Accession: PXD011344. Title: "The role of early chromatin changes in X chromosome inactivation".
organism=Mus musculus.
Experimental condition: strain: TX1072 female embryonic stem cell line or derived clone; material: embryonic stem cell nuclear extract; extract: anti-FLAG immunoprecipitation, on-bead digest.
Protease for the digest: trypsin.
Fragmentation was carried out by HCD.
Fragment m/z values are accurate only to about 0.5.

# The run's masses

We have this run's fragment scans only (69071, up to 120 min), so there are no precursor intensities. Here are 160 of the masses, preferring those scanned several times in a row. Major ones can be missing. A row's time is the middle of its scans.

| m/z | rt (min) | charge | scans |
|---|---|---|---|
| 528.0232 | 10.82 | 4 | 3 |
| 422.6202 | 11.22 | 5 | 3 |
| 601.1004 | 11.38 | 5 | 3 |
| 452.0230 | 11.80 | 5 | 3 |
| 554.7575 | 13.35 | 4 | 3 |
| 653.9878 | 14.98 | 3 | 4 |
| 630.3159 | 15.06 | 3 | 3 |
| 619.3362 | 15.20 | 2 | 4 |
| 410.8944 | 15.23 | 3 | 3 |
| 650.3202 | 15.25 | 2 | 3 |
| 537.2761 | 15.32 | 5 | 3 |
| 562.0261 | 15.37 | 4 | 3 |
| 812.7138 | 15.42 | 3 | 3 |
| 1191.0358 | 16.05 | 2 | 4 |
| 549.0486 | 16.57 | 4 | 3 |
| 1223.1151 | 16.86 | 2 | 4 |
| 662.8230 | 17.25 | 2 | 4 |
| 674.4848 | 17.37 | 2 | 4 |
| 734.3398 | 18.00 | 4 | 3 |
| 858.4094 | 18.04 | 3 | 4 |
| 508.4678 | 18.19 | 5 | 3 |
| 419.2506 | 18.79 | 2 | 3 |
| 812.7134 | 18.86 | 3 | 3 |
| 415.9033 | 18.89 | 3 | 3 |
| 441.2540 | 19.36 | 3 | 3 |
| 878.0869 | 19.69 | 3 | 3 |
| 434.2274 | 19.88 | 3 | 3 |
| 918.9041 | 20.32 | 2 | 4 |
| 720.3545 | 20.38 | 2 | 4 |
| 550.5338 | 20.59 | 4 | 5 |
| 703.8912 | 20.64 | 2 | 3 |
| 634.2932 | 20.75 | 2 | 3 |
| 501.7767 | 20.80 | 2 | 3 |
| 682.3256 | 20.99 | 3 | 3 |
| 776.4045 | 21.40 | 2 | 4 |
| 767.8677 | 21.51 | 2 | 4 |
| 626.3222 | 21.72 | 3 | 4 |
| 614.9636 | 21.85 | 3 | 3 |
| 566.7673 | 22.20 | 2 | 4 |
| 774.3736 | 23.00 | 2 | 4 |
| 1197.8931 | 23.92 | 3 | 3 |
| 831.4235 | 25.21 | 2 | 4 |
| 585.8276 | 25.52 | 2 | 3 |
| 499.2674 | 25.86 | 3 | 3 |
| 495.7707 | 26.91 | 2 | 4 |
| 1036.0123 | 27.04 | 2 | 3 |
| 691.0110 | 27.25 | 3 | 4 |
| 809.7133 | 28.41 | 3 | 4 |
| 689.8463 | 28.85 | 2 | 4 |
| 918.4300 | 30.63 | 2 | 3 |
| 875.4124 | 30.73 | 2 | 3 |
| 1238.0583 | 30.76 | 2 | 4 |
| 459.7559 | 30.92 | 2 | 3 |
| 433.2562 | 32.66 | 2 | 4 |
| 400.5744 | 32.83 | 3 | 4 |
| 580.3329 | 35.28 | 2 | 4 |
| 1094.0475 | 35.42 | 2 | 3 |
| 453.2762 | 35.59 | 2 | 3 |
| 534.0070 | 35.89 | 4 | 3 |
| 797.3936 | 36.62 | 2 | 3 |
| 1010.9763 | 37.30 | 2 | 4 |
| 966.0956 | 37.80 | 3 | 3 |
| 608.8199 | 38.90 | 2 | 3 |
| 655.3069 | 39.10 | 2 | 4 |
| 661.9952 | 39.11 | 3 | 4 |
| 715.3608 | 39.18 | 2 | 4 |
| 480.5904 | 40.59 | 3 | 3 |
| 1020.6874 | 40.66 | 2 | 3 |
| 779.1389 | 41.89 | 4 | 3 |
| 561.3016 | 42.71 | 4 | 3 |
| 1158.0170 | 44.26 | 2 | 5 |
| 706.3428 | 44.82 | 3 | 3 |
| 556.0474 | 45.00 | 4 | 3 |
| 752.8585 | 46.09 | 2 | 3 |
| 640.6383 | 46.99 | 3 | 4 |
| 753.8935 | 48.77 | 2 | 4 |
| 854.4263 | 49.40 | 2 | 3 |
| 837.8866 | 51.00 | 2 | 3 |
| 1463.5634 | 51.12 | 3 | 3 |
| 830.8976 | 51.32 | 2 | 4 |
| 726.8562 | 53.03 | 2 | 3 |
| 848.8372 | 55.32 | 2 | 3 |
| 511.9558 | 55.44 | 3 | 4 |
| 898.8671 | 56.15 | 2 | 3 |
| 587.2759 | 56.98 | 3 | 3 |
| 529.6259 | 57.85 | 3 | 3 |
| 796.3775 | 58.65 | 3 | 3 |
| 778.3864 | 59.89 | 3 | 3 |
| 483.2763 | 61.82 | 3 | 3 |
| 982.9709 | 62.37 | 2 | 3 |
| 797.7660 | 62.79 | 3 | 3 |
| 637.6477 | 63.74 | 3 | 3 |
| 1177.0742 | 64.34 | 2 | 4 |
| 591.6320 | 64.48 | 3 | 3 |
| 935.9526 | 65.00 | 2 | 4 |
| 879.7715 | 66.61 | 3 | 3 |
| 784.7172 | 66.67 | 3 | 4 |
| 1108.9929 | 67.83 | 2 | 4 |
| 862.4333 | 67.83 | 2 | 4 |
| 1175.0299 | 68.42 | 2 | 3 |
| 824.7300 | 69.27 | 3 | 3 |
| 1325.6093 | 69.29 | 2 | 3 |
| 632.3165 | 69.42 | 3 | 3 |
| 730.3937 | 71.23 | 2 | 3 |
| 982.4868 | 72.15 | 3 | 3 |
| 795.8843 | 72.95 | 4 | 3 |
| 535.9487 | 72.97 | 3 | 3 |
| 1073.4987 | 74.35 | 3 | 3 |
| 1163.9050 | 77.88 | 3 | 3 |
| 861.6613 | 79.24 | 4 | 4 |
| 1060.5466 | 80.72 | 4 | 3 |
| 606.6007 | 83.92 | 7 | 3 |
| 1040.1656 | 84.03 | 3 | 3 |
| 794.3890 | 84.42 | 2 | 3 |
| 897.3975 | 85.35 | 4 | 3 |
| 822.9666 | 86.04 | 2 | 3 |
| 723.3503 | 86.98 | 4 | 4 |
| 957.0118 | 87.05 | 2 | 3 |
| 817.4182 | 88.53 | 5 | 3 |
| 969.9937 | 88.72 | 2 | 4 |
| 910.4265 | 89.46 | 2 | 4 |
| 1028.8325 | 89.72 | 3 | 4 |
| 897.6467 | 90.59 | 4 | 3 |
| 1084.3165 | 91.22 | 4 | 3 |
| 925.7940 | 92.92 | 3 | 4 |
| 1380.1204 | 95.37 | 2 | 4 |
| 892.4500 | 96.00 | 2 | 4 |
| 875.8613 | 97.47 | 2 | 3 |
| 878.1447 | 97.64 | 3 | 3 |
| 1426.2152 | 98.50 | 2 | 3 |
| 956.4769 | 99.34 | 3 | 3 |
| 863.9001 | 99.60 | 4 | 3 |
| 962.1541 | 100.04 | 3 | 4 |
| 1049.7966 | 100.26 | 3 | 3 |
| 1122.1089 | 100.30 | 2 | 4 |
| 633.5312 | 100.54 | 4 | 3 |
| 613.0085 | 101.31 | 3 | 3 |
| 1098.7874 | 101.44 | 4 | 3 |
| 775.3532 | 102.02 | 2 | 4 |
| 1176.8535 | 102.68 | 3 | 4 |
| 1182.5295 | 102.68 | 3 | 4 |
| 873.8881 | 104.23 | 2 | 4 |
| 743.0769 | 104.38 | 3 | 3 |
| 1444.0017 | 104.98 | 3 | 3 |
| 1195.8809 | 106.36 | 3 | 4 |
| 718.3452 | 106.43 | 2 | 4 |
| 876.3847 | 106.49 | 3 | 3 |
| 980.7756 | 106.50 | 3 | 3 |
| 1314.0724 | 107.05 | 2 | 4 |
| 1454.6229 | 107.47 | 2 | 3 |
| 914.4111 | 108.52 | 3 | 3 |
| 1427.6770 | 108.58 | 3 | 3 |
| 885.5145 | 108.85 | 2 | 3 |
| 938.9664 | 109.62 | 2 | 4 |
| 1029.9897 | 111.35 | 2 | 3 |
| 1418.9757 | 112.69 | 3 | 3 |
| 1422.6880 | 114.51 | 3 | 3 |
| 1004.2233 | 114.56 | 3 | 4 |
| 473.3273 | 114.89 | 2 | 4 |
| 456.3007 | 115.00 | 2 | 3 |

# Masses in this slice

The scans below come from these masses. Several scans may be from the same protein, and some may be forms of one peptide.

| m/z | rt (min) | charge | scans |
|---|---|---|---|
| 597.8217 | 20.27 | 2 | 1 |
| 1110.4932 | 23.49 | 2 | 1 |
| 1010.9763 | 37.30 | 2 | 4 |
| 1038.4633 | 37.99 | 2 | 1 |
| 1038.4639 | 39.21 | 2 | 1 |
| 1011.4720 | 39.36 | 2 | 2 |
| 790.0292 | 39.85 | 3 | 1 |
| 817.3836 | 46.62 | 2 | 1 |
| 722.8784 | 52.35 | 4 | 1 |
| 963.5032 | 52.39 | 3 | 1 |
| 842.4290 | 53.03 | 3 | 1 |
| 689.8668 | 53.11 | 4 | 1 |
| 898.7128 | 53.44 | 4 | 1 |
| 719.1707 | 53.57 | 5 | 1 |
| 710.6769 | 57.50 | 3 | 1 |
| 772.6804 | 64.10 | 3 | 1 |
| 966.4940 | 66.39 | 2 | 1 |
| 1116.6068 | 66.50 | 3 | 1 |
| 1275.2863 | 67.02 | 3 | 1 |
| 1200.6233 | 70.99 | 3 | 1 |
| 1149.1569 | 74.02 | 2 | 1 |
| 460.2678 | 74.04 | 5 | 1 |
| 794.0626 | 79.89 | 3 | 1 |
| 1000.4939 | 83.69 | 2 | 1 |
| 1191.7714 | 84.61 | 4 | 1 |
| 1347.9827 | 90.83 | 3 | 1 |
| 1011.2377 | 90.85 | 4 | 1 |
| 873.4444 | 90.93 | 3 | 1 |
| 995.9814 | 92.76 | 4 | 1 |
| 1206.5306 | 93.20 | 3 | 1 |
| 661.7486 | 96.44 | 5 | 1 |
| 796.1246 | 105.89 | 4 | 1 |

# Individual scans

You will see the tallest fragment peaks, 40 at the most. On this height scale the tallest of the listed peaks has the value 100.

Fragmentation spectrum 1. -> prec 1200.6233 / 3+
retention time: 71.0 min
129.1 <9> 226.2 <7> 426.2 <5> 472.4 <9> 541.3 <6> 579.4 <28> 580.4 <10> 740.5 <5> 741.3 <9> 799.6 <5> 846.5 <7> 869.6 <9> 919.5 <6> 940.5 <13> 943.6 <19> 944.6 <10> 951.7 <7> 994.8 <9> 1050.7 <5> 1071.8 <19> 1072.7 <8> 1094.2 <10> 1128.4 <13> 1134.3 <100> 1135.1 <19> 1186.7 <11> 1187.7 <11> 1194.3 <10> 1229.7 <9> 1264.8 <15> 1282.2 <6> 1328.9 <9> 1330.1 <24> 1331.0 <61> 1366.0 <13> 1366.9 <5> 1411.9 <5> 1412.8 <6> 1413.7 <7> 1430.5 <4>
Peptide call: AKPQAEDEAPPRPPLPELYSPEDQPPAVPPLPR with an M+1 precursor
Assignment confidence: 0.90
Source protein: Pleckstrin homology domain-containing family A member 7 (Plekha7, Q3UIL6)
Fragment assignments: 472.4 y9^2+ | 579.4 y5 | 580.4 y5 iso1 | 740.5 b7 | 799.6 b15^2+ | 846.5 y8 | 869.6 b8 | 940.5 b9 | 943.6 y9 | 944.6 y9 iso1 | 1050.7 b19^2+ | 1071.8 y10 | 1072.7 y10 iso1 | 1094.2 b20^2+ | 1134.3 y31^3+ | 1186.7 y11 | 1194.3 precursor-H2O^3+ | 1264.8 b23^2+ | 1282.2 y23^2+ | 1328.9 b24^2+ | 1330.1 y24^2+ | 1366.0 y25^2+ | 1412.8 y13 | 1430.5 y26^2+

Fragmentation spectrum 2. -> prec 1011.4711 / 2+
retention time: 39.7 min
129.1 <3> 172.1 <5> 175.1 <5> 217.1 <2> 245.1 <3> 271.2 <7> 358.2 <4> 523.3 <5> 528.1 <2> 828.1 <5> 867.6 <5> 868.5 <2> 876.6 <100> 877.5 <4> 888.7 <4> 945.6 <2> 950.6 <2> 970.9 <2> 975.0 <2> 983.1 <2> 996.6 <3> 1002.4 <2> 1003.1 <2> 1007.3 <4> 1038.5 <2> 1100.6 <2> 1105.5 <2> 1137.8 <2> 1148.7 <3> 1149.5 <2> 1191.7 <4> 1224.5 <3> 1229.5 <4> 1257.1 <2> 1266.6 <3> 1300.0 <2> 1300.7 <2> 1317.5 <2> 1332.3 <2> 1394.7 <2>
Peptide call: NGVPPYGLGEQNGTN[Deamidated]GYQR
Assignment confidence: 0.60
Also possible: NGVPPYGLGEQN[Deamidated]GTNGYQR [0.20]; NGVPPYGLGEQ[Deamidated]NGTNGYQR [0.05]; something unlisted [0.15]
The site of the modification is ambiguous.
Source protein: Pleckstrin homology domain-containing family A member 7 (Plekha7, Q3UIL6)
Fragment assignments (best match): 172.1 b2 | 175.1 y1 | 271.2 b3 | 523.3 y4 | 828.1 y15^2+ | 867.6 y16-H2O^2+ | 876.6 y16^2+ | 1224.5 y11 | 1266.6 b13-NH3

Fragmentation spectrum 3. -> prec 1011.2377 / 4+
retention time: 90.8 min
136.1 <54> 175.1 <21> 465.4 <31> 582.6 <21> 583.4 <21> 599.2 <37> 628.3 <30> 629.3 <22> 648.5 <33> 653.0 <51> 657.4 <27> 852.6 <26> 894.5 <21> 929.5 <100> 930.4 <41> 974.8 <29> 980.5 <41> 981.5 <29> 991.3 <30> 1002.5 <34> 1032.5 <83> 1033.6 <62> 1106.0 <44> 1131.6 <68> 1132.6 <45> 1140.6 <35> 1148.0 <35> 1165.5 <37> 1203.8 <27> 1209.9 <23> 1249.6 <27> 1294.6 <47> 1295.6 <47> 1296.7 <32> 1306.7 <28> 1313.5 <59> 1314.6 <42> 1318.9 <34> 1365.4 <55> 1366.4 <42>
Peptide call: GHEQFPMQGSTLPPVNLTDDQIATGLYVCPNNENTLK
Assignment confidence: 0.60
Also possible: something unlisted [0.40]
Source protein: KN motif and ankyrin repeat domains 1 (Kank1, E9Q238), if the peptide is right
Fragment assignments: 136.1 immonium Y | 465.4 y8^2+ | 599.2 b5 | 657.4 b12^2+ | 929.5 y8 | 930.4 y8 iso1 | 1032.5 y9 | 1033.6 y9 iso1 | 1131.6 y10 | 1132.6 y10 iso1 | 1203.8 b22^2+ | 1209.9 y22-H2O^2+ or y22-NH3^2+ | 1294.6 y11 | 1295.6 b12-H2O | 1296.7 b12-H2O iso1 | 1313.5 b12 | 1314.6 b12 iso1 | 1365.4 y25^2+

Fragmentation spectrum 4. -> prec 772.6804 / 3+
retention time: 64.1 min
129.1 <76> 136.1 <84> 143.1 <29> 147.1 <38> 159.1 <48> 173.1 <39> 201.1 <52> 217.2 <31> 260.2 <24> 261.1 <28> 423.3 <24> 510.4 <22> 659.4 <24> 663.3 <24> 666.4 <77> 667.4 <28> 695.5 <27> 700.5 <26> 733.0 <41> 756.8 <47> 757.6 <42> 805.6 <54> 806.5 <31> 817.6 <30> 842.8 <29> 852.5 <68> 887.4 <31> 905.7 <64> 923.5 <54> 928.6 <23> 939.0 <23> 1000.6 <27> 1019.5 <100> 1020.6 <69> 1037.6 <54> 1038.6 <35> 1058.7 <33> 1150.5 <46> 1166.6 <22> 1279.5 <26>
Peptide call: AELCRESTEMENAWNEYLK
Assignment confidence: 0.99
Source protein: Pleckstrin homology domain-containing family A member 7 (Plekha7, Q3UIL6)
Fragment assignments: 129.1 y1-H2O | 136.1 immonium Y | 147.1 y1 | 159.1 immonium W | 173.1 a2 | 201.1 b2 | 260.2 y2 | 423.3 y3 | 510.4 b9^2+ | 666.4 y5 | 667.4 y5 iso1 | 733.0 b13^2+ | 852.5 y6 | 923.5 y7 | 1019.5 b9 | 1020.6 b9 iso1 | 1037.6 y8 | 1038.6 y8 iso1 | 1058.7 y17^2+ | 1150.5 b10 | 1166.6 y9 | 1279.5 b11

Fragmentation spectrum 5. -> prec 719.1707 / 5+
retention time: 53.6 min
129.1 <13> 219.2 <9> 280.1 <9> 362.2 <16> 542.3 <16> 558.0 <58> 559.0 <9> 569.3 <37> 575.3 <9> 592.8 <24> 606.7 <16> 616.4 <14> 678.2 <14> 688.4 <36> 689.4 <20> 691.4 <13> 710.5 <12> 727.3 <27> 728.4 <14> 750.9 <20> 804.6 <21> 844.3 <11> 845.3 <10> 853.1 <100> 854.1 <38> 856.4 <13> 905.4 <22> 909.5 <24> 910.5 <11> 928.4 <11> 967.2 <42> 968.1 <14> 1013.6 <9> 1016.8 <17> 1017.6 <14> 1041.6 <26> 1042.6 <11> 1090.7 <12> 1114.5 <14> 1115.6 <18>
Peptide call: ARSPYLPAEEDALFVDLPGGPRGQQAQPQRAEK
Assignment confidence: 0.90
Source protein: Pleckstrin homology domain-containing family A member 7 (Plekha7, Q3UIL6)
Fragment assignments: 129.1 y1-H2O | 558.0 b10^2+ | 569.3 y16^3+ | 575.3 b5 | 678.2 y19^3+ | 688.4 b6 | 689.4 b6 iso1 | 727.3 y20^3+ | 804.6 y15^2+ | 853.1 y16^2+ | 856.4 y7 or b8 | 909.5 y17^2+ or y8-H2O | 967.2 y18^2+ | 1016.8 y19^2+ | 1114.5 b10

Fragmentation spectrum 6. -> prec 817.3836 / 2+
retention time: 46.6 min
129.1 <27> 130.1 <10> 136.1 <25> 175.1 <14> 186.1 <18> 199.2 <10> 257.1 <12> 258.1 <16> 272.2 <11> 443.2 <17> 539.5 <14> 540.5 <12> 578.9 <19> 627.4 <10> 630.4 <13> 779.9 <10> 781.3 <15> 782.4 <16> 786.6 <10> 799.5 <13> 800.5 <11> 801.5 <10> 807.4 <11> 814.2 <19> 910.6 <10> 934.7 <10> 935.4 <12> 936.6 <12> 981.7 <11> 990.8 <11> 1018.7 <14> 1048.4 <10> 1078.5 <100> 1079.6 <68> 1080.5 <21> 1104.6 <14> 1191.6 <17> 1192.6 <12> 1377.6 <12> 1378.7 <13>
Peptide call: NAAGELPTVECYNPR
Assignment confidence: 0.99
Source protein: Isoform 3 of Kelch-like protein 13 (Klhl13, Q80TF4-3) (or a close relative)
Fragment assignments: 136.1 immonium Y | 175.1 y1 | 186.1 b2 | 257.1 b3 | 272.2 y2 | 443.2 b5 | 781.3 y6 | 1078.5 y9 | 1079.6 y9 iso1 | 1191.6 y10 | 1192.6 y10 iso1 | 1377.6 y12

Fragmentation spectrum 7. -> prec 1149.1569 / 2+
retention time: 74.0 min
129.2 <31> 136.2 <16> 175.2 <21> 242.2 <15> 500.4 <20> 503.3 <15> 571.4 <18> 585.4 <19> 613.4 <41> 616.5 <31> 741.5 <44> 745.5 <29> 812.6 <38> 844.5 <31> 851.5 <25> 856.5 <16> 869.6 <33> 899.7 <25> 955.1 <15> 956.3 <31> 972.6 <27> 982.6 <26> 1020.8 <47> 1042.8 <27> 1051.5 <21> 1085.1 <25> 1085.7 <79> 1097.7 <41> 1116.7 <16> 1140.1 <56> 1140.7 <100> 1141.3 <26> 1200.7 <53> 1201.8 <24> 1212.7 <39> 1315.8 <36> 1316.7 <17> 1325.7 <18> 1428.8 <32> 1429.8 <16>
Peptide call: KEELLKQLDDLKVELSQLR
Assignment confidence: 0.99
Source protein: Large ribosomal subunit protein uL29 (Rpl35, Q6ZWV7)
Fragment assignments: 175.2 y1 | 500.4 b4 | 503.3 y4 | 585.4 a5 | 613.4 b5 | 616.5 y5 | 741.5 b6 | 745.5 y6 | 844.5 y7 | 851.5 b7-H2O | 869.6 b7 | 899.7 y15^2+ | 956.3 y16^2+ | 972.6 y8 | 982.6 b8 | 1020.8 y17^2+ | 1085.1 y18^2+ | 1085.7 y9 | 1097.7 b9 | 1140.1 precursor-H2O^2+ | 1200.7 y10 | 1201.8 y10 iso1 | 1212.7 b10 | 1315.8 y11 | 1316.7 y11 iso1 | 1325.7 b11 | 1428.8 y12 | 1429.8 y12 iso1

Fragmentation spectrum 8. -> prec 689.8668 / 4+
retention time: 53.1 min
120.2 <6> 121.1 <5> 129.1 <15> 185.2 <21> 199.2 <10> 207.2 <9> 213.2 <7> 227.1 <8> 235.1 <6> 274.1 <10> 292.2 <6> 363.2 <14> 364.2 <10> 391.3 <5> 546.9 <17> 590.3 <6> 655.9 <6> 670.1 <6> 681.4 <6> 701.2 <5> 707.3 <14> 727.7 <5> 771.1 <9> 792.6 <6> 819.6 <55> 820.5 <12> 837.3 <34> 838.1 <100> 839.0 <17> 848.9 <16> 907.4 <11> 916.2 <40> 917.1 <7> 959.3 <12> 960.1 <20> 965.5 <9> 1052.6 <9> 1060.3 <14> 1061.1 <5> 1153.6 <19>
Peptide call: VISKPLPGPTEPSDTLDSIRGFSNTK
Assignment confidence: 0.90
Source protein: Smoothelin (Smtn, Q921U8)
Fragment assignments: 120.2 immonium F | 129.1 y1-H2O | 185.2 a2 | 213.2 b2 | 546.9 y15^3+ | 655.9 y18^3+ | 670.1 y12^2+ | 707.3 y20^3+ or a7 | 727.7 y13^2+ | 771.1 y14^2+ | 792.6 b8 | 819.6 y15^2+ | 837.3 b24^3+ | 848.9 y24^3+ | 965.5 b19-H2O^2+ | 1052.6 b20^2+ | 1060.3 y20^2+

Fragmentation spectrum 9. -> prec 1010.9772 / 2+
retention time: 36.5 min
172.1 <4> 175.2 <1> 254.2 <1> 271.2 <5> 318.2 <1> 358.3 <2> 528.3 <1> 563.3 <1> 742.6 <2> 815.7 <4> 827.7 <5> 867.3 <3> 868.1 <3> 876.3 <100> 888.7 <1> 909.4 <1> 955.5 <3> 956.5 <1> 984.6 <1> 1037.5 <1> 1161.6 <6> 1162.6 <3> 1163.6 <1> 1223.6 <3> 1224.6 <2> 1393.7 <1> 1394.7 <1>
Peptide call: NGVPPYGLGEQNGTNGYQR
Assignment confidence: 0.90
Source protein: Pleckstrin homology domain-containing family A member 7 (Plekha7, Q3UIL6)
Fragment assignments: 172.1 b2 | 175.2 y1 | 254.2 b3-NH3 | 271.2 b3 | 827.7 y15^2+ | 876.3 y16^2+ | 909.4 y8 | 1223.6 y11 | 1224.6 y11 iso1

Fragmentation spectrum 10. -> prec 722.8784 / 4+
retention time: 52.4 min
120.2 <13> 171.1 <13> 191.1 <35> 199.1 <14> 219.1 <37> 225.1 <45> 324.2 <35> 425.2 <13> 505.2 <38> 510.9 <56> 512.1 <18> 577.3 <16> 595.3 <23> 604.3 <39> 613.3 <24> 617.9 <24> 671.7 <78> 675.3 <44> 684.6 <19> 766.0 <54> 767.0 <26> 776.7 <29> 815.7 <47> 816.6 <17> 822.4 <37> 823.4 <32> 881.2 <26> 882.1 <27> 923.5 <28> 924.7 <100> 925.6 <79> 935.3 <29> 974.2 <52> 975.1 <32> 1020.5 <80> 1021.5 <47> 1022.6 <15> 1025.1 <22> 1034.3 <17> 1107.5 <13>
Peptide call: SHVTSTPIPRPPAPLETSPTFAVSENR
Assignment confidence: 0.99
Source protein: KN motif and ankyrin repeat domains 1 (Kank1, E9Q238)
Fragment assignments: 120.2 immonium F | 225.1 b2 | 324.2 b3 | 425.2 b4 | 505.2 y4 | 510.9 y9^2+ | 595.3 b6-H2O | 604.3 y5 | 613.3 b6 | 671.7 b13^2+ | 675.3 y6 | 776.7 b15^2+ | 822.4 y7 | 923.5 y8 | 935.3 b18^2+ | 1020.5 y9 | 1021.5 y9 iso1 | 1034.3 b20^2+ | 1107.5 y10

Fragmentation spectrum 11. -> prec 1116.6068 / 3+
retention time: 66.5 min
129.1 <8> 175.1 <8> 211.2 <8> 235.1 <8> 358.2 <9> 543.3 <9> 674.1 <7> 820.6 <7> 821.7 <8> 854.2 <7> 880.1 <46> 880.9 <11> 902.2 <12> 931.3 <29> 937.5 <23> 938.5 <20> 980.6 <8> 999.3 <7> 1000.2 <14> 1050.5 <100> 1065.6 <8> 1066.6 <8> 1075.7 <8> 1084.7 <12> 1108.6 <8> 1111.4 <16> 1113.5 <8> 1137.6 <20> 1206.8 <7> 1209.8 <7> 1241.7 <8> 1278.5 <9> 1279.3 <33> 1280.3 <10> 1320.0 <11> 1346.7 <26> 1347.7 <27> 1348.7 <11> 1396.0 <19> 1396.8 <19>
Peptide call: TVPLFPHPSVPSLSPTESKPALQPSPPTSPVR
Assignment confidence: 0.90
Source protein: Pleckstrin homology domain-containing family A member 7 (Plekha7, Q3UIL6)
Fragment assignments: 175.1 y1 | 674.1 y13^2+ | 937.5 y9 | 1050.5 b20^2+ | 1065.6 y10 | 1075.7 b10 | 1241.7 b12-H2O | 1278.5 y25^2+ | 1346.7 y13 or b26^2+ | 1396.0 y27^2+

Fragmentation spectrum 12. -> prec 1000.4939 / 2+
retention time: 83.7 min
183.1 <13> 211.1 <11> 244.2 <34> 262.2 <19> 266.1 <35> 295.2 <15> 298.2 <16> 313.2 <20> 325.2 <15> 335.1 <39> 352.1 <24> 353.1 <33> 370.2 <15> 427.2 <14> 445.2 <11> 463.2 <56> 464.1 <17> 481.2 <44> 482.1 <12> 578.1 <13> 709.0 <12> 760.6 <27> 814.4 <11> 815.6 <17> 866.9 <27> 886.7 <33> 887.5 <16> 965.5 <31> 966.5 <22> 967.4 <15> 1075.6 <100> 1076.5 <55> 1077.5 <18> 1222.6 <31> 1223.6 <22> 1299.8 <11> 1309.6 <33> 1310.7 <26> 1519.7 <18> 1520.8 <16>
Peptide call: [Gln->pyro-Glu]-QGPSQPLSFPENYQSLPK
Assignment confidence: 0.90
Source protein: Pleckstrin homology domain-containing family A member 7 (Plekha7, Q3UIL6)
Fragment assignments: 244.2 y2 | 266.1 b3 | 325.2 a4 | 335.1 b4-H2O | 353.1 b4 | 427.2 y4-NH3 | 463.2 b5-H2O | 481.2 b5 | 482.1 b5 iso1 | 578.1 b6 | 760.6 y13^2+ | 815.6 y14-H2O^2+ | 1075.6 y9 | 1076.5 y9 iso1 | 1222.6 y10 | 1223.6 y10 iso1 | 1309.6 y11 | 1310.7 y11 iso1 | 1519.7 y13 | 1520.8 y13 iso1

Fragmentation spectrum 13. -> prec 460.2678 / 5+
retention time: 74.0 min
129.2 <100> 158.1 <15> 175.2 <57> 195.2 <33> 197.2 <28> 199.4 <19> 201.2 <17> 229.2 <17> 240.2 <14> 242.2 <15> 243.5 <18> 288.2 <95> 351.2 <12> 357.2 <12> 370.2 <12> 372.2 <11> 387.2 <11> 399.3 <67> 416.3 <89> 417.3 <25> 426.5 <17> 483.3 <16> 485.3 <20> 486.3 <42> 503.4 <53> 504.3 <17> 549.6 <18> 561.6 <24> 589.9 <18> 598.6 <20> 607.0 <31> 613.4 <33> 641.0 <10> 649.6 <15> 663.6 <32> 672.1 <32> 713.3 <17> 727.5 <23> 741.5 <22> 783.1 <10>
Same neutral mass as scan 7, in a different charge state and at about the same time. Recurring here: scan 7's b5, b6, y1 and y4.
Peptide call: KEELLKQLDDLKVELSQLR
Assignment confidence: 0.99
Source protein: Large ribosomal subunit protein uL29 (Rpl35, Q6ZWV7)
Fragment assignments: 158.1 y1-NH3 | 175.2 y1 | 240.2 b2-H2O | 288.2 y2 | 370.2 b3-NH3 | 387.2 b3 | 416.3 y3 | 417.3 y3 iso1 | 485.3 y4-H2O or b12^3+ | 486.3 y4-NH3 | 503.4 y4 | 504.3 y4 iso1 | 549.6 b9^2+ | 607.0 b10^2+ | 613.4 b5 | 649.6 y11-H2O^2+ | 663.6 b11^2+ | 727.5 b12^2+ or y6-H2O | 741.5 b6

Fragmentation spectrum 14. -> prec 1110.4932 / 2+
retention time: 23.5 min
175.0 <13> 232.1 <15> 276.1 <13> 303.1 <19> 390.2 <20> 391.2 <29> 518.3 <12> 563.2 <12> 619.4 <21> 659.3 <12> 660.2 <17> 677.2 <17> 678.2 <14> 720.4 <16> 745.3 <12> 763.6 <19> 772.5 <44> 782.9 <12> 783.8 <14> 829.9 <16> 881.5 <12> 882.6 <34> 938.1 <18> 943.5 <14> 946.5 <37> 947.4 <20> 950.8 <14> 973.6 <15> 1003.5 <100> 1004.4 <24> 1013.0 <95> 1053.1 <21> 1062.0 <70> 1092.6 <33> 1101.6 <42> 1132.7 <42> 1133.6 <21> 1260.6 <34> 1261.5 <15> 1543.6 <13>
Peptide call: TAFQDNPGEQEGPETTQSAGR
Assignment confidence: 0.99
Source protein: CDK5 regulatory subunit-associated protein 2 (Cdk5rap2, Q8K389)
Fragment assignments: 175.0 y1 | 232.1 y2 | 303.1 y3 | 390.2 y4 | 518.3 y5 | 563.2 b5 | 619.4 y6 | 659.3 b6-H2O | 660.2 b6-NH3 | 677.2 b6 | 720.4 y7 | 763.6 y15-H2O^2+ | 772.5 y15^2+ | 829.9 y16^2+ | 943.5 b9-NH3 | 946.5 y9 | 947.4 y9 iso1 | 950.8 y18^2+ | 1003.5 y10 | 1004.4 y10 iso1 | 1101.6 precursor-H2O^2+ | 1132.7 y11 | 1133.6 y11 iso1 | 1260.6 y12 | 1261.5 y12 iso1 | 1543.6 y15

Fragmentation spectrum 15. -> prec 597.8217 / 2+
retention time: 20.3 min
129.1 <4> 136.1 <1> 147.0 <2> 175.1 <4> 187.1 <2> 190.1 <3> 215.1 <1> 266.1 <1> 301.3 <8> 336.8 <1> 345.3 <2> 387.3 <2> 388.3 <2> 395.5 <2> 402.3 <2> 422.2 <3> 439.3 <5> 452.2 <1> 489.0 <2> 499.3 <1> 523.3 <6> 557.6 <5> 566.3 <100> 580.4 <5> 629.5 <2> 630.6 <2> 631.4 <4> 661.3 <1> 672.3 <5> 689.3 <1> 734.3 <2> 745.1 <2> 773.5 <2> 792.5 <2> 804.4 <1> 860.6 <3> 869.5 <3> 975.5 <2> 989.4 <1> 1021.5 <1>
Peptide call: ADDTYLQLKK
Assignment confidence: 0.95
Source protein: Pleckstrin homology domain-containing family A member 7 (Plekha7, Q3UIL6)
Fragment assignments: 129.1 y1-H2O | 136.1 immonium Y | 147.0 y1 | 566.3 b5 | 629.5 y5

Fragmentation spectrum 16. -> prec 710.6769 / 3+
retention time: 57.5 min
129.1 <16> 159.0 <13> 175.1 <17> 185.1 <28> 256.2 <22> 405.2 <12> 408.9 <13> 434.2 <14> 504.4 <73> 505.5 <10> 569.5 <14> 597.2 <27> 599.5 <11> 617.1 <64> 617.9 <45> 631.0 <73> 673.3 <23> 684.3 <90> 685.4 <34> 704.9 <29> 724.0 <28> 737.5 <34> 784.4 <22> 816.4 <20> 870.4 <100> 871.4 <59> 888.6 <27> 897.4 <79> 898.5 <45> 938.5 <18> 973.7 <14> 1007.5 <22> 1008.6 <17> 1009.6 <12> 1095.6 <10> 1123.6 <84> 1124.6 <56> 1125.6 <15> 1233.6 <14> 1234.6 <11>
Peptide call: [Acetyl]-AAAVGRDTLPEHWSYGVCR
Assignment confidence: 0.99
Source protein: Pleckstrin homology domain-containing family A member 7 (Plekha7, Q3UIL6)
Fragment assignments: 159.0 immonium W | 175.1 y1 | 185.1 b2 | 256.2 b3 | 434.2 y4 | 504.4 y8^2+ | 597.2 y5 | 617.1 y10^2+ | 631.0 b12^2+ | 684.3 y6 | 685.4 y6 iso1 | 704.9 precursor-H2O^3+ | 724.0 b13^2+ | 784.4 b8 | 870.4 y7 | 871.4 y7 iso1 | 888.6 y15^2+ | 897.4 b9 | 898.5 b9 iso1 | 973.7 y17^2+ | 1007.5 y8 | 1008.6 y8 iso1 | 1123.6 b11 | 1124.6 b11 iso1 | 1233.6 y10 | 1234.6 y10 iso1

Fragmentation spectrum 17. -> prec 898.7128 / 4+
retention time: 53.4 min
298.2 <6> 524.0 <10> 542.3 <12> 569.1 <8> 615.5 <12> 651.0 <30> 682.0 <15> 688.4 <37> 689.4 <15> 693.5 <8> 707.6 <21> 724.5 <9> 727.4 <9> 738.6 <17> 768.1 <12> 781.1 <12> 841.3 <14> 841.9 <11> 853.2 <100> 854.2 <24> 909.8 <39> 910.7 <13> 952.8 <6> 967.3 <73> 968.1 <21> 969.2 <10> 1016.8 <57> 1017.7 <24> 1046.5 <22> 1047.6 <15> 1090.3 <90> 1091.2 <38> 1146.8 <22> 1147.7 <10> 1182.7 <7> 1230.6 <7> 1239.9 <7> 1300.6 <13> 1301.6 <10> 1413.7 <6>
The same neutral mass as scan 5, in a different charge state and at about the same time. Recurring here: scan 5's b6, y16^2+, y16^3+, y18^2+, y19^2+ and y20^3+.
Peptide call: ARSPYLPAEEDALFVDLPGGPRGQQAQPQRAEK
Assignment confidence: 0.90
Source protein: Pleckstrin homology domain-containing family A member 7 (Plekha7, Q3UIL6)
Fragment assignments: 298.2 b3-NH3 | 569.1 y16^3+ | 615.5 b11^2+ | 651.0 b12^2+ | 688.4 b6 | 689.4 b6 iso1 | 707.6 b13^2+ | 727.4 y20^3+ | 781.1 b14^2+ | 853.2 y16^2+ | 909.8 y17^2+ | 967.3 y18^2+ | 1016.8 y19^2+ | 1090.3 y20^2+ | 1146.8 y21^2+ | 1230.6 y23-H2O^2+ | 1239.9 y23^2+ | 1300.6 b12 | 1301.6 b12 iso1 | 1413.7 b13

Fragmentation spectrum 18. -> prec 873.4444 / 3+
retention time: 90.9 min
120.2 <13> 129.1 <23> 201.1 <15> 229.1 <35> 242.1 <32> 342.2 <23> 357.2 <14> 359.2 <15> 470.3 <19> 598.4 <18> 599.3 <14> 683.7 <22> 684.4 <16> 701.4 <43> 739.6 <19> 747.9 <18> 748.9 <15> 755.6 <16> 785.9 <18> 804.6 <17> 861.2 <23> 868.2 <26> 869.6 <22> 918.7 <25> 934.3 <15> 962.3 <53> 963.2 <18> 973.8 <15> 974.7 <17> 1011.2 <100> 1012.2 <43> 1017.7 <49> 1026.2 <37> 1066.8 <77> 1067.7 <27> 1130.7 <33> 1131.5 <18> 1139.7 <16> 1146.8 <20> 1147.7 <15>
Peptide call: TPSPSQPSGDQGVANEPTALDIPALR
Assignment confidence: 0.85
Also possible: something unlisted [0.15]
Source protein: Myosin XVIIIb (Myo18b, E9PV66)
Fragment assignments: 229.1 y4^2+ | 359.2 y3 | 470.3 b5 | 598.4 b6 | 684.4 y6 | 962.3 y19^2+ | 1011.2 y20^2+ | 1066.8 y10 | 1067.7 y10 iso1 | 1130.7 b23^2+ | 1139.7 b12

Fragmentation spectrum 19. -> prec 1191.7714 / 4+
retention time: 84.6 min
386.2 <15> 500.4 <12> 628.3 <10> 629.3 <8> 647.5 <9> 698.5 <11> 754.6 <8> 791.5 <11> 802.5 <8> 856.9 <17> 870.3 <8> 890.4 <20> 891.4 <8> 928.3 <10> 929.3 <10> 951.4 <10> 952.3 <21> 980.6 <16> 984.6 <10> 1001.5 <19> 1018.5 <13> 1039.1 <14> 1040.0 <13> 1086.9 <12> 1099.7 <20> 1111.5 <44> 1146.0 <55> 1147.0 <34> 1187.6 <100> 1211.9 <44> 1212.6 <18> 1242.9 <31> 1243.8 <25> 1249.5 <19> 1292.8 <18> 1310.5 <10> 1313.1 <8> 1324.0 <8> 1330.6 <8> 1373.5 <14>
Peptide call: not identified

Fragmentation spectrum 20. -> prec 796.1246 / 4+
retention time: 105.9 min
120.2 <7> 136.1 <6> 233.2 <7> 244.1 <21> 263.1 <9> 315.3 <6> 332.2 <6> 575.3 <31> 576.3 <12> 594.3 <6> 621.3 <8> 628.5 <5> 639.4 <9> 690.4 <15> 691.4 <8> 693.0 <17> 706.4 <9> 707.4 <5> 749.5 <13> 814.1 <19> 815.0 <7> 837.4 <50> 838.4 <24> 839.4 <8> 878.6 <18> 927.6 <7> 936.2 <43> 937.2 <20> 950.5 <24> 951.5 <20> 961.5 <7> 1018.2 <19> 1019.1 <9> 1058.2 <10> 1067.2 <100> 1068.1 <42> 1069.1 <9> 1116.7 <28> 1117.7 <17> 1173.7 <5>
Peptide call: unknown

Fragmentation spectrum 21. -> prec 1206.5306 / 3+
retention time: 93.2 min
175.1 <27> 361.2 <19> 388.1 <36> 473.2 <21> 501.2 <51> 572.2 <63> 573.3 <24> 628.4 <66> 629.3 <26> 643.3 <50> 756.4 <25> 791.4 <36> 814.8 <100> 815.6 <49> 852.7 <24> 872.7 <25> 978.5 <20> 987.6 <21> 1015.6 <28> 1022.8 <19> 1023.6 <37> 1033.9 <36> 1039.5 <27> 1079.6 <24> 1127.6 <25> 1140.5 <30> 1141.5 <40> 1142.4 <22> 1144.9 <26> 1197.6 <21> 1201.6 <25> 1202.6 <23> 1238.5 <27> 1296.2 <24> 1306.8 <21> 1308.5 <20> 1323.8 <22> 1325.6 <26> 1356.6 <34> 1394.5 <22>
Peptide call: GIINEDDDNDDIMLAADHDLGDDENSVDVTMLK
Assignment confidence: 0.60
Also possible: something unlisted [0.40]
Source protein: WD repeat and HMG-box DNA-binding protein 1 (Wdhd1, P59328), if the peptide is right
Fragment assignments: 978.5 y18-H2O^2+ | 987.6 y18^2+ | 1022.8 y19^2+ | 1079.6 y20^2+ | 1144.9 y21^2+ | 1201.6 y22^2+ | 1306.8 b24^2+

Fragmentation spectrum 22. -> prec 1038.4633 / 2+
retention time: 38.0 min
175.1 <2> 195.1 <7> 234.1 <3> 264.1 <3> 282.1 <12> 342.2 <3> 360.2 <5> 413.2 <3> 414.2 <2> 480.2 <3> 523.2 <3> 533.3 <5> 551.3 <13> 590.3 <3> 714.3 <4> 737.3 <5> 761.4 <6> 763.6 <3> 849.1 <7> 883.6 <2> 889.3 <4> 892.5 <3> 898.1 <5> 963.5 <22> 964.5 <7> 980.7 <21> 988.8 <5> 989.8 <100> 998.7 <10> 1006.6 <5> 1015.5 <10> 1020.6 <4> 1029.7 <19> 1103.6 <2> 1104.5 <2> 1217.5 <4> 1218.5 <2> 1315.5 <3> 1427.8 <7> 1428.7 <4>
Peptide call: HGSPTAPIGAGS[Phospho]PEFTEQGR
Assignment confidence: 0.98
Source protein: Pleckstrin homology domain-containing family A member 7 (Plekha7, Q3UIL6)
Fragment assignments: 175.1 y1 | 195.1 b2 | 264.1 b3-H2O | 282.1 b3 | 342.2 y3-H2O | 360.2 y3 | 480.2 b5 | 523.2 a6 | 533.3 b6-H2O | 551.3 b6 | 590.3 y5 | 714.3 y14-H3PO4^2+ | 737.3 y6 | 761.4 b8 | 849.1 y17-H3PO4^2+ | 892.5 y18-H3PO4^2+ | 898.1 y17^2+ | 963.5 y8 | 964.5 y8 iso1 | 989.8 precursor-H3PO4^2+ | 1015.5 b12-H3PO4 | 1029.7 precursor-H2O^2+ | 1217.5 y12-H3PO4 | 1218.5 y12-H3PO4 iso1 | 1315.5 y12 | 1427.8 y14-H3PO4

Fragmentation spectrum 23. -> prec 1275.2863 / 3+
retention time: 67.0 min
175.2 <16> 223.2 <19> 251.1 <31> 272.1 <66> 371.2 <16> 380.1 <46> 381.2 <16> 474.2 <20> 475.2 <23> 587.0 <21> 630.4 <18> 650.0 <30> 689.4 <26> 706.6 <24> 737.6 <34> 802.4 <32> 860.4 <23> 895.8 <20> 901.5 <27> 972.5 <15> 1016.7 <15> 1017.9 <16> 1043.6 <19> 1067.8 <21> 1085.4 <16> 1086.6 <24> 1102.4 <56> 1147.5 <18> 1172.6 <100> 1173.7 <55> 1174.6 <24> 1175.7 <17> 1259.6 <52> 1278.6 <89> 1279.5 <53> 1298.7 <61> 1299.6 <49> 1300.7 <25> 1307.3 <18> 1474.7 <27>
Peptide call: unidentified

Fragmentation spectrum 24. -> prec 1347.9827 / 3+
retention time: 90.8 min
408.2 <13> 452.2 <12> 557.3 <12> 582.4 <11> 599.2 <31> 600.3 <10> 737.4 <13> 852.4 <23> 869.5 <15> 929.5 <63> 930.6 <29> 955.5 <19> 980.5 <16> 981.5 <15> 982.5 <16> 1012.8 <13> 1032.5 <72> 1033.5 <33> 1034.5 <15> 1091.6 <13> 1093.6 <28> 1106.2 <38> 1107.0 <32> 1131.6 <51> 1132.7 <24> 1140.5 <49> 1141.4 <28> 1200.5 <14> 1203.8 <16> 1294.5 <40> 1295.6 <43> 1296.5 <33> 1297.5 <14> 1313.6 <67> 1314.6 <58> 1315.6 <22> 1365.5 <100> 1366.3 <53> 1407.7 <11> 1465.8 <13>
Peptide call: GHEQFPMQGSTLPPVNLTDDQIATGLYVCPNNENTLK
Assignment confidence: 0.90
Source protein: KN motif and ankyrin repeat domains 1 (Kank1, E9Q238)
Fragment assignments: 452.2 b4 | 599.2 b5 | 600.3 b5 iso1 | 929.5 y8 | 930.6 y8 iso1 | 955.5 b8 | 1032.5 y9 | 1033.5 y9 iso1 | 1131.6 y10 | 1132.7 y10 iso1 | 1200.5 b11 | 1203.8 b22^2+ | 1294.5 y11 | 1295.6 b12-H2O | 1296.5 b12-H2O iso1 | 1313.6 b12 | 1314.6 b12 iso1 | 1365.5 y25^2+ | 1407.7 y12

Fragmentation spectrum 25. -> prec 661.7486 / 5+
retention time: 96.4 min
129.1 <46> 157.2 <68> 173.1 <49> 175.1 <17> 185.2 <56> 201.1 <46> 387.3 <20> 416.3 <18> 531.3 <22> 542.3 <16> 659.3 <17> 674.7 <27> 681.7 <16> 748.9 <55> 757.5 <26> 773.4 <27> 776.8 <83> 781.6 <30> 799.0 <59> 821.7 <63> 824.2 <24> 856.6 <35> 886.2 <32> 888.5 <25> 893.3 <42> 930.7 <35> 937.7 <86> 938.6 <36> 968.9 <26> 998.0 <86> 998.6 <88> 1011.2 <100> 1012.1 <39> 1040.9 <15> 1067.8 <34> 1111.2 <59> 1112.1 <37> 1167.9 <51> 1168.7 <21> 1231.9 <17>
Peptide call: IAESDIDVKLSIFCEQDRILQDLEDKIR
Assignment confidence: 0.99
Source protein: Pleckstrin homology domain-containing family A member 7 (Plekha7, Q3UIL6)
Fragment assignments: 157.2 a2 or y1-H2O | 175.1 y1 | 185.2 b2 | 387.3 y6^2+ | 416.3 y3 | 531.3 y4 | 674.7 y16^3+ | 757.5 y12^2+ | 773.4 y6 | 821.7 y20^3+ or y13^2+ | 886.2 y14^2+ | 888.5 y7 | 930.7 y23^3+ | 937.7 y15^2+ | 968.9 y24^3+ | 998.0 y25^3+ | 1011.2 y16^2+ | 1040.9 y26^3+ | 1067.8 y17^2+ | 1111.2 y18^2+ | 1167.9 y19^2+ | 1231.9 y20^2+

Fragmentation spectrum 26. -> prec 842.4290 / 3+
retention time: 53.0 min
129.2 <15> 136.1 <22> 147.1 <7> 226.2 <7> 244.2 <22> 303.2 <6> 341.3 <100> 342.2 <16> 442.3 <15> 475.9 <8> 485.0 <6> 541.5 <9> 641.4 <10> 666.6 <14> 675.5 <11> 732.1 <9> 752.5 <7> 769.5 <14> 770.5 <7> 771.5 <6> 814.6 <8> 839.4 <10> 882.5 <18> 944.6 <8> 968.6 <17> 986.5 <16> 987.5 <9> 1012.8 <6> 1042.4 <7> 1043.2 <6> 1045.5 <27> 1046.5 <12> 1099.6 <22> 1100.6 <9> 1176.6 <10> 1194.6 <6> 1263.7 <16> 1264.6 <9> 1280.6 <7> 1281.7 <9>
Peptide call: KGPQTVNSSSIYSMYLQQATPPK
Assignment confidence: 0.99
Source protein: Apoptosis-stimulating of p53 protein 1 (Ppp1r13b, Q62415)
Fragment assignments: 129.2 y1-H2O | 136.1 immonium Y | 147.1 y1 | 226.2 y2-H2O | 244.2 y2 | 341.3 y3 | 442.3 y4 | 541.5 b11-H2O^2+ | 641.4 y6 | 666.6 b13-H2O^2+ | 675.5 b13^2+ | 732.1 b14-H2O^2+ | 752.5 y7-NH3 | 769.5 y7 | 882.5 y8 | 968.6 b10-H2O | 986.5 b10 | 987.5 b10 iso1 | 1042.4 b19^2+ | 1045.5 y9 | 1046.5 y9 iso1 | 1099.6 b11 | 1100.6 b11 iso1 | 1176.6 y10 | 1263.7 y11 | 1264.6 y11 iso1

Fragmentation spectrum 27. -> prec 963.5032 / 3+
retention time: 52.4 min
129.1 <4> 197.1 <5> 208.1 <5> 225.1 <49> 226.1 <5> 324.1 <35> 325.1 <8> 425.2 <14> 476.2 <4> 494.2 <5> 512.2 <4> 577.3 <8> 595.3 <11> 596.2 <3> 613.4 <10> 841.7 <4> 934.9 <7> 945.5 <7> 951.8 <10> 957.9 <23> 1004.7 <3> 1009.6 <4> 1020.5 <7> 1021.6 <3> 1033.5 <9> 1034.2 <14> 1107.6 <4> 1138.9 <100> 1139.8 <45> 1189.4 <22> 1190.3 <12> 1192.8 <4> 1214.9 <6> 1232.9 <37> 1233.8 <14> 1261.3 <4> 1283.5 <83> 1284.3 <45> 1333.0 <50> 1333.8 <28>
The same neutral mass as scan 10, at another charge and at about the same time. Recurring here: that scan's b2, b3, b4, b6, b20^2+ and y9.
Peptide call: SHVTSTPIPRPPAPLETSPTFAVSENR
Assignment confidence: 0.90
Source protein: KN motif and ankyrin repeat domains 1 (Kank1, E9Q238)
Fragment assignments: 197.1 a2 | 208.1 b2-NH3 | 225.1 b2 | 324.1 b3 | 425.2 b4 | 494.2 b5-H2O | 512.2 b5 | 595.3 b6-H2O | 596.2 b6-H2O iso1 | 613.4 b6 | 957.9 precursor-H2O^3+ | 1020.5 y9 | 1021.6 y9 iso1 | 1033.5 y19^2+ | 1034.2 b20^2+ | 1138.9 y21^2+ | 1189.4 y22^2+ | 1192.8 b23^2+ | 1232.9 y23^2+ | 1283.5 y24^2+ | 1333.0 y25^2+

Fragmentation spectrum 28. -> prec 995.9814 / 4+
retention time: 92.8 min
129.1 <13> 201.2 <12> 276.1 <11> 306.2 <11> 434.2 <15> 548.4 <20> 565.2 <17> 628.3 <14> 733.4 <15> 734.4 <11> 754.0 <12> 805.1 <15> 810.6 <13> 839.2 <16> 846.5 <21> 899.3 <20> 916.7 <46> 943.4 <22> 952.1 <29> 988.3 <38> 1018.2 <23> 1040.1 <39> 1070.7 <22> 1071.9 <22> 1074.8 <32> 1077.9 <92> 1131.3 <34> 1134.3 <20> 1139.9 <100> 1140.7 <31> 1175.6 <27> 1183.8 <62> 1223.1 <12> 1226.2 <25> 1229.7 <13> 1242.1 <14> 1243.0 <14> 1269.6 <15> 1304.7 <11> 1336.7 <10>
Peptide call: TGFQMWLEENRSQILSDNPDISDETDIIKEGMIR
Assignment confidence: 0.90
Source protein: WD repeat and HMG-box DNA-binding protein 1 (Wdhd1, P59328)
Fragment assignments: 306.2 b3 | 434.2 b4 | 565.2 b5 | 733.4 y6 | 754.0 y13^2+ | 810.6 y14^2+ | 846.5 y7 | 916.7 y16^2+ | 1040.1 y27^3+ | 1074.8 y19^2+ | 1077.9 y28^3+ | 1131.3 y20^2+ | 1139.9 y29^3+ | 1175.6 y10 | 1226.2 y31^3+ or b32-H2O^3+ | 1304.7 y11

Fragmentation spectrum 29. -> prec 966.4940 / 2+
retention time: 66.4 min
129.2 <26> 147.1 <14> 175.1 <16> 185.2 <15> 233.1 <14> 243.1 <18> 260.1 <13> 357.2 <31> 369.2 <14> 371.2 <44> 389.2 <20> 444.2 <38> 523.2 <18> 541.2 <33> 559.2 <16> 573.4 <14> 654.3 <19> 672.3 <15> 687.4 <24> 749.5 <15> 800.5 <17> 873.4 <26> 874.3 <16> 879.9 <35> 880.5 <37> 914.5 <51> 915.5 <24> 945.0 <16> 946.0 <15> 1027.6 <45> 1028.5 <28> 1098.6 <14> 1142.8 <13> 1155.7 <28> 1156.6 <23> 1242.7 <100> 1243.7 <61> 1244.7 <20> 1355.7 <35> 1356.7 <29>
Peptide call: EMQSTLSQLNLNESPIK
Assignment confidence: 0.99
Source protein: BRCA1-A complex subunit RAP80 (Uimc1, Q5U5Q9)
Fragment assignments: 129.2 y1-H2O | 147.1 y1 | 233.1 a2 | 243.1 b2-H2O | 260.1 y2 | 357.2 y3 | 371.2 b3-H2O | 389.2 b3 | 444.2 y4 | 559.2 b5-H2O | 573.4 y5 | 672.3 b6-H2O | 687.4 y6 | 749.5 a7 | 800.5 y7 | 914.5 y8 | 915.5 y8 iso1 | 1027.6 y9 | 1028.5 y9 iso1 | 1155.7 y10 | 1156.6 y10 iso1 | 1242.7 y11 | 1243.7 y11 iso1 | 1355.7 y12 | 1356.7 y12 iso1

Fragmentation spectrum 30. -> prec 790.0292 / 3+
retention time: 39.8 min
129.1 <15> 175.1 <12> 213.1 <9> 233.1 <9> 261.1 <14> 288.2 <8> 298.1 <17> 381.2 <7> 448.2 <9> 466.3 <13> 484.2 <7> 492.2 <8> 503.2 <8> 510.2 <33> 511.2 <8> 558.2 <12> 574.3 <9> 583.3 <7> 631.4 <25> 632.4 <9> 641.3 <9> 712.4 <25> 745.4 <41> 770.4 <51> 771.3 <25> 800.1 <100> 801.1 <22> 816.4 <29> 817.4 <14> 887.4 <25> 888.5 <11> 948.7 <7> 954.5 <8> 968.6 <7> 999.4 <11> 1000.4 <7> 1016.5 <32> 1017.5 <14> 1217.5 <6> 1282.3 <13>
Peptide call: MEPDPAEPPSTTVEAANGAEQAR
Assignment confidence: 0.99
Source protein: Smoothelin (Smtn, Q921U8)
Fragment assignments: 175.1 y1 | 233.1 a2 | 261.1 b2 | 503.2 y4 | 558.2 y11^2+ | 574.3 y5 | 631.4 y6 | 632.4 y6 iso1 | 641.3 b6 | 745.4 y7 | 770.4 b7 | 771.3 b7 iso1 | 800.1 y16^2+ | 816.4 y8 | 817.4 y8 iso1 | 887.4 y9 | 888.5 y9 iso1 | 948.7 y19^2+ | 999.4 y10-NH3 | 1000.4 y10-NH3 iso1 | 1016.5 y10 | 1017.5 y10 iso1

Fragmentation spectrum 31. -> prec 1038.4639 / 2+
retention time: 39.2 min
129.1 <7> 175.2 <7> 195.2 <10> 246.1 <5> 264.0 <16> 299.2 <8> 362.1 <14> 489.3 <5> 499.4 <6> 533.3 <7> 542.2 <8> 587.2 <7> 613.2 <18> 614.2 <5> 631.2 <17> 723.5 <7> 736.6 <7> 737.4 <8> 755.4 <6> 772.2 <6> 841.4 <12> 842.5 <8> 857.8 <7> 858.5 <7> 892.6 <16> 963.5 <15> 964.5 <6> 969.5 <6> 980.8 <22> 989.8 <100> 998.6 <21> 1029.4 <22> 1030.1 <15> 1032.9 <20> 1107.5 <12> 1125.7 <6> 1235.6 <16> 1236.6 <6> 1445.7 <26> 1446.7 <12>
The same precursor as scan 22. A modification may sit on another residue here, which would move the fragments between the two sites. Recurring here: scan 22's b2, y1, y6 and y8.
Peptide call: HGS[Phospho]PTAPIGAGSPEFTEQGR
Assignment confidence: 0.98
Source protein: Pleckstrin homology domain-containing family A member 7 (Plekha7, Q3UIL6)
Fragment assignments: 175.2 y1 | 195.2 b2 | 264.0 b3-H3PO4 | 362.1 b3 | 489.3 y4 | 533.3 b6-H3PO4 | 542.2 b5-H2O | 613.2 b6-H2O | 631.2 b6 | 723.5 y14^2+ | 737.4 y6 | 841.4 b8 | 842.5 b8 iso1 | 892.6 y18-H3PO4^2+ | 963.5 y8 | 964.5 y8 iso1 | 969.5 b10 | 989.8 precursor-H3PO4^2+ | 1029.4 precursor-H2O^2+ | 1107.5 y10 | 1235.6 y12 | 1236.6 y12 iso1 | 1445.7 y14 | 1446.7 y14 iso1

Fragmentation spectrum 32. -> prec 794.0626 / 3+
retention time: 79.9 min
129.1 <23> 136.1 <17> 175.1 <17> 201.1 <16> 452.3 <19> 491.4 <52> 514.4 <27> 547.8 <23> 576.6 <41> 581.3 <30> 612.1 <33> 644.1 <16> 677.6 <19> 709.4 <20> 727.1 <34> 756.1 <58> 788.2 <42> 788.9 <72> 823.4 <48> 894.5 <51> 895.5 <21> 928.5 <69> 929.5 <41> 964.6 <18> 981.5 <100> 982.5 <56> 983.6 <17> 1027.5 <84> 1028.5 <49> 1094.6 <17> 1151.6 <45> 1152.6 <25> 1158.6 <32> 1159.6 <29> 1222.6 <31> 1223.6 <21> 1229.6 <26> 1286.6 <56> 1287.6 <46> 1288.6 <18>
Peptide call: DLWRIEDVMAGLSANKENYR
Assignment confidence: 0.99
Source protein: Pleckstrin homology domain-containing family A member 7 (Plekha7, Q3UIL6)
Fragment assignments: 136.1 immonium Y | 175.1 y1 | 201.1 a2 | 452.3 y3 | 491.4 y8^2+ | 514.4 b8^2+ | 547.8 y9^2+ | 576.6 y10^2+ | 581.3 y4 | 612.1 y11^2+ | 644.1 b11^2+ | 677.6 y12^2+ | 709.4 y5 | 727.1 y13^2+ | 756.1 y19^3+ | 788.2 precursor-H2O^3+ | 823.4 y6 | 894.5 y7 | 895.5 y7 iso1 | 928.5 b7 | 929.5 b7 iso1 | 981.5 y8 | 982.5 y8 iso1 | 1027.5 b8 | 1028.5 b8 iso1 | 1094.6 y9 | 1151.6 y10 | 1152.6 y10 iso1 | 1158.6 b9 | 1159.6 b9 iso1 | 1222.6 y11 | 1223.6 y11 iso1 | 1229.6 b10 | 1286.6 b11 | 1287.6 b11 iso1

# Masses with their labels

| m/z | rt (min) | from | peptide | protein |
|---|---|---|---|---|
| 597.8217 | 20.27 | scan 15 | ADDTYLQLKK | Plekha7 |
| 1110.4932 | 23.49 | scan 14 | TAFQDNPGEQEGPETTQSAGR | Cdk5rap2 |
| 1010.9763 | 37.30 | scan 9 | NGVPPYGLGEQNGTNGYQR | Plekha7 |
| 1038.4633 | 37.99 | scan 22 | HGSPTAPIGAGS[Phospho]PEFTEQGR | Plekha7 |
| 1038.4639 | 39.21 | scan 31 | HGS[Phospho]PTAPIGAGSPEFTEQGR | Plekha7 |
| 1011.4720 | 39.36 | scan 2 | NGVPPYGLGEQNGTN[Deamidated]GYQR (site uncertain) | Plekha7 |
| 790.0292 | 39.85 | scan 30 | MEPDPAEPPSTTVEAANGAEQAR | Smtn |
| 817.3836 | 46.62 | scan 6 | NAAGELPTVECYNPR | Klhl13 (or a close relative) |
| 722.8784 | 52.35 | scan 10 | SHVTSTPIPRPPAPLETSPTFAVSENR | Kank1 |
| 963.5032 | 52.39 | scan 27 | SHVTSTPIPRPPAPLETSPTFAVSENR | Kank1 |
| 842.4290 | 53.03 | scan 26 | KGPQTVNSSSIYSMYLQQATPPK | Ppp1r13b |
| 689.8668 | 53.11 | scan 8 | VISKPLPGPTEPSDTLDSIRGFSNTK | Smtn |
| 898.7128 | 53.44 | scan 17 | ARSPYLPAEEDALFVDLPGGPRGQQAQPQRAEK | Plekha7 |
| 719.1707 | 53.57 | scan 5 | ARSPYLPAEEDALFVDLPGGPRGQQAQPQRAEK | Plekha7 |
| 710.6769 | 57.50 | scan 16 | [Acetyl]-AAAVGRDTLPEHWSYGVCR | Plekha7 |
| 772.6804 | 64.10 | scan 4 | AELCRESTEMENAWNEYLK | Plekha7 |
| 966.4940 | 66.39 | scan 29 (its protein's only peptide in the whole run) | EMQSTLSQLNLNESPIK | Uimc1 (rests on one peptide) |
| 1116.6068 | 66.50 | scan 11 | TVPLFPHPSVPSLSPTESKPALQPSPPTSPVR | Plekha7 |
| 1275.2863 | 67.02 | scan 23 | unknown | - |
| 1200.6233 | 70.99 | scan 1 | AKPQAEDEAPPRPPLPELYSPEDQPPAVPPLPR with an M+1 precursor | Plekha7 |
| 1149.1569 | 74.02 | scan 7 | KEELLKQLDDLKVELSQLR | Rpl35 |
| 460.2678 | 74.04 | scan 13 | KEELLKQLDDLKVELSQLR | Rpl35 |
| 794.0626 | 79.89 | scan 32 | DLWRIEDVMAGLSANKENYR | Plekha7 |
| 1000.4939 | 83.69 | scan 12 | [Gln->pyro-Glu]-QGPSQPLSFPENYQSLPK | Plekha7 |
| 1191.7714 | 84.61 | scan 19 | unknown | - |
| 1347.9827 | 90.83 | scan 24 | GHEQFPMQGSTLPPVNLTDDQIATGLYVCPNNENTLK | Kank1 |
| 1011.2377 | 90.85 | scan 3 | GHEQFPMQGSTLPPVNLTDDQIATGLYVCPNNENTLK (uncertain) | Kank1, if the peptide is right |
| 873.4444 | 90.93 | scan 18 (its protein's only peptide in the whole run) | TPSPSQPSGDQGVANEPTALDIPALR | Myo18b (rests on one peptide) |
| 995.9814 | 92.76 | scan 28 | TGFQMWLEENRSQILSDNPDISDETDIIKEGMIR | Wdhd1 |
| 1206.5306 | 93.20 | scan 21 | GIINEDDDNDDIMLAADHDLGDDENSVDVTMLK (uncertain) | Wdhd1, if the peptide is right |
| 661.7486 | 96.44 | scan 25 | IAESDIDVKLSIFCEQDRILQDLEDKIR | Plekha7 |
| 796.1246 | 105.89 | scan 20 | unknown | - |

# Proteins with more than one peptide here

- Scans 1, 2, 4, 5, 9, 11, 12, 15, 16, 17, 22, 25, 31 and 32: 11 peptides of Pleckstrin homology domain-containing family A member 7 (Plekha7, Q3UIL6). These scans cover residues 2-20, 360-411, 455-472, 531-550, 649-658, 683-710, 759-777, 808-827, 840-871 and 908-940 of its 1118 residues.
- Scans 8 and 30: 2 peptides of Smoothelin (Smtn, Q921U8). These scans cover residues 261-286 and 543-565 of its 923 residues.
- Scans 10, 24 and 27: 2 peptides of KN motif and ankyrin repeat domains 1 (Kank1, E9Q238). These scans cover residues 111-137 and 945-981 of its 1360 residues. Scan 3 may belong here too.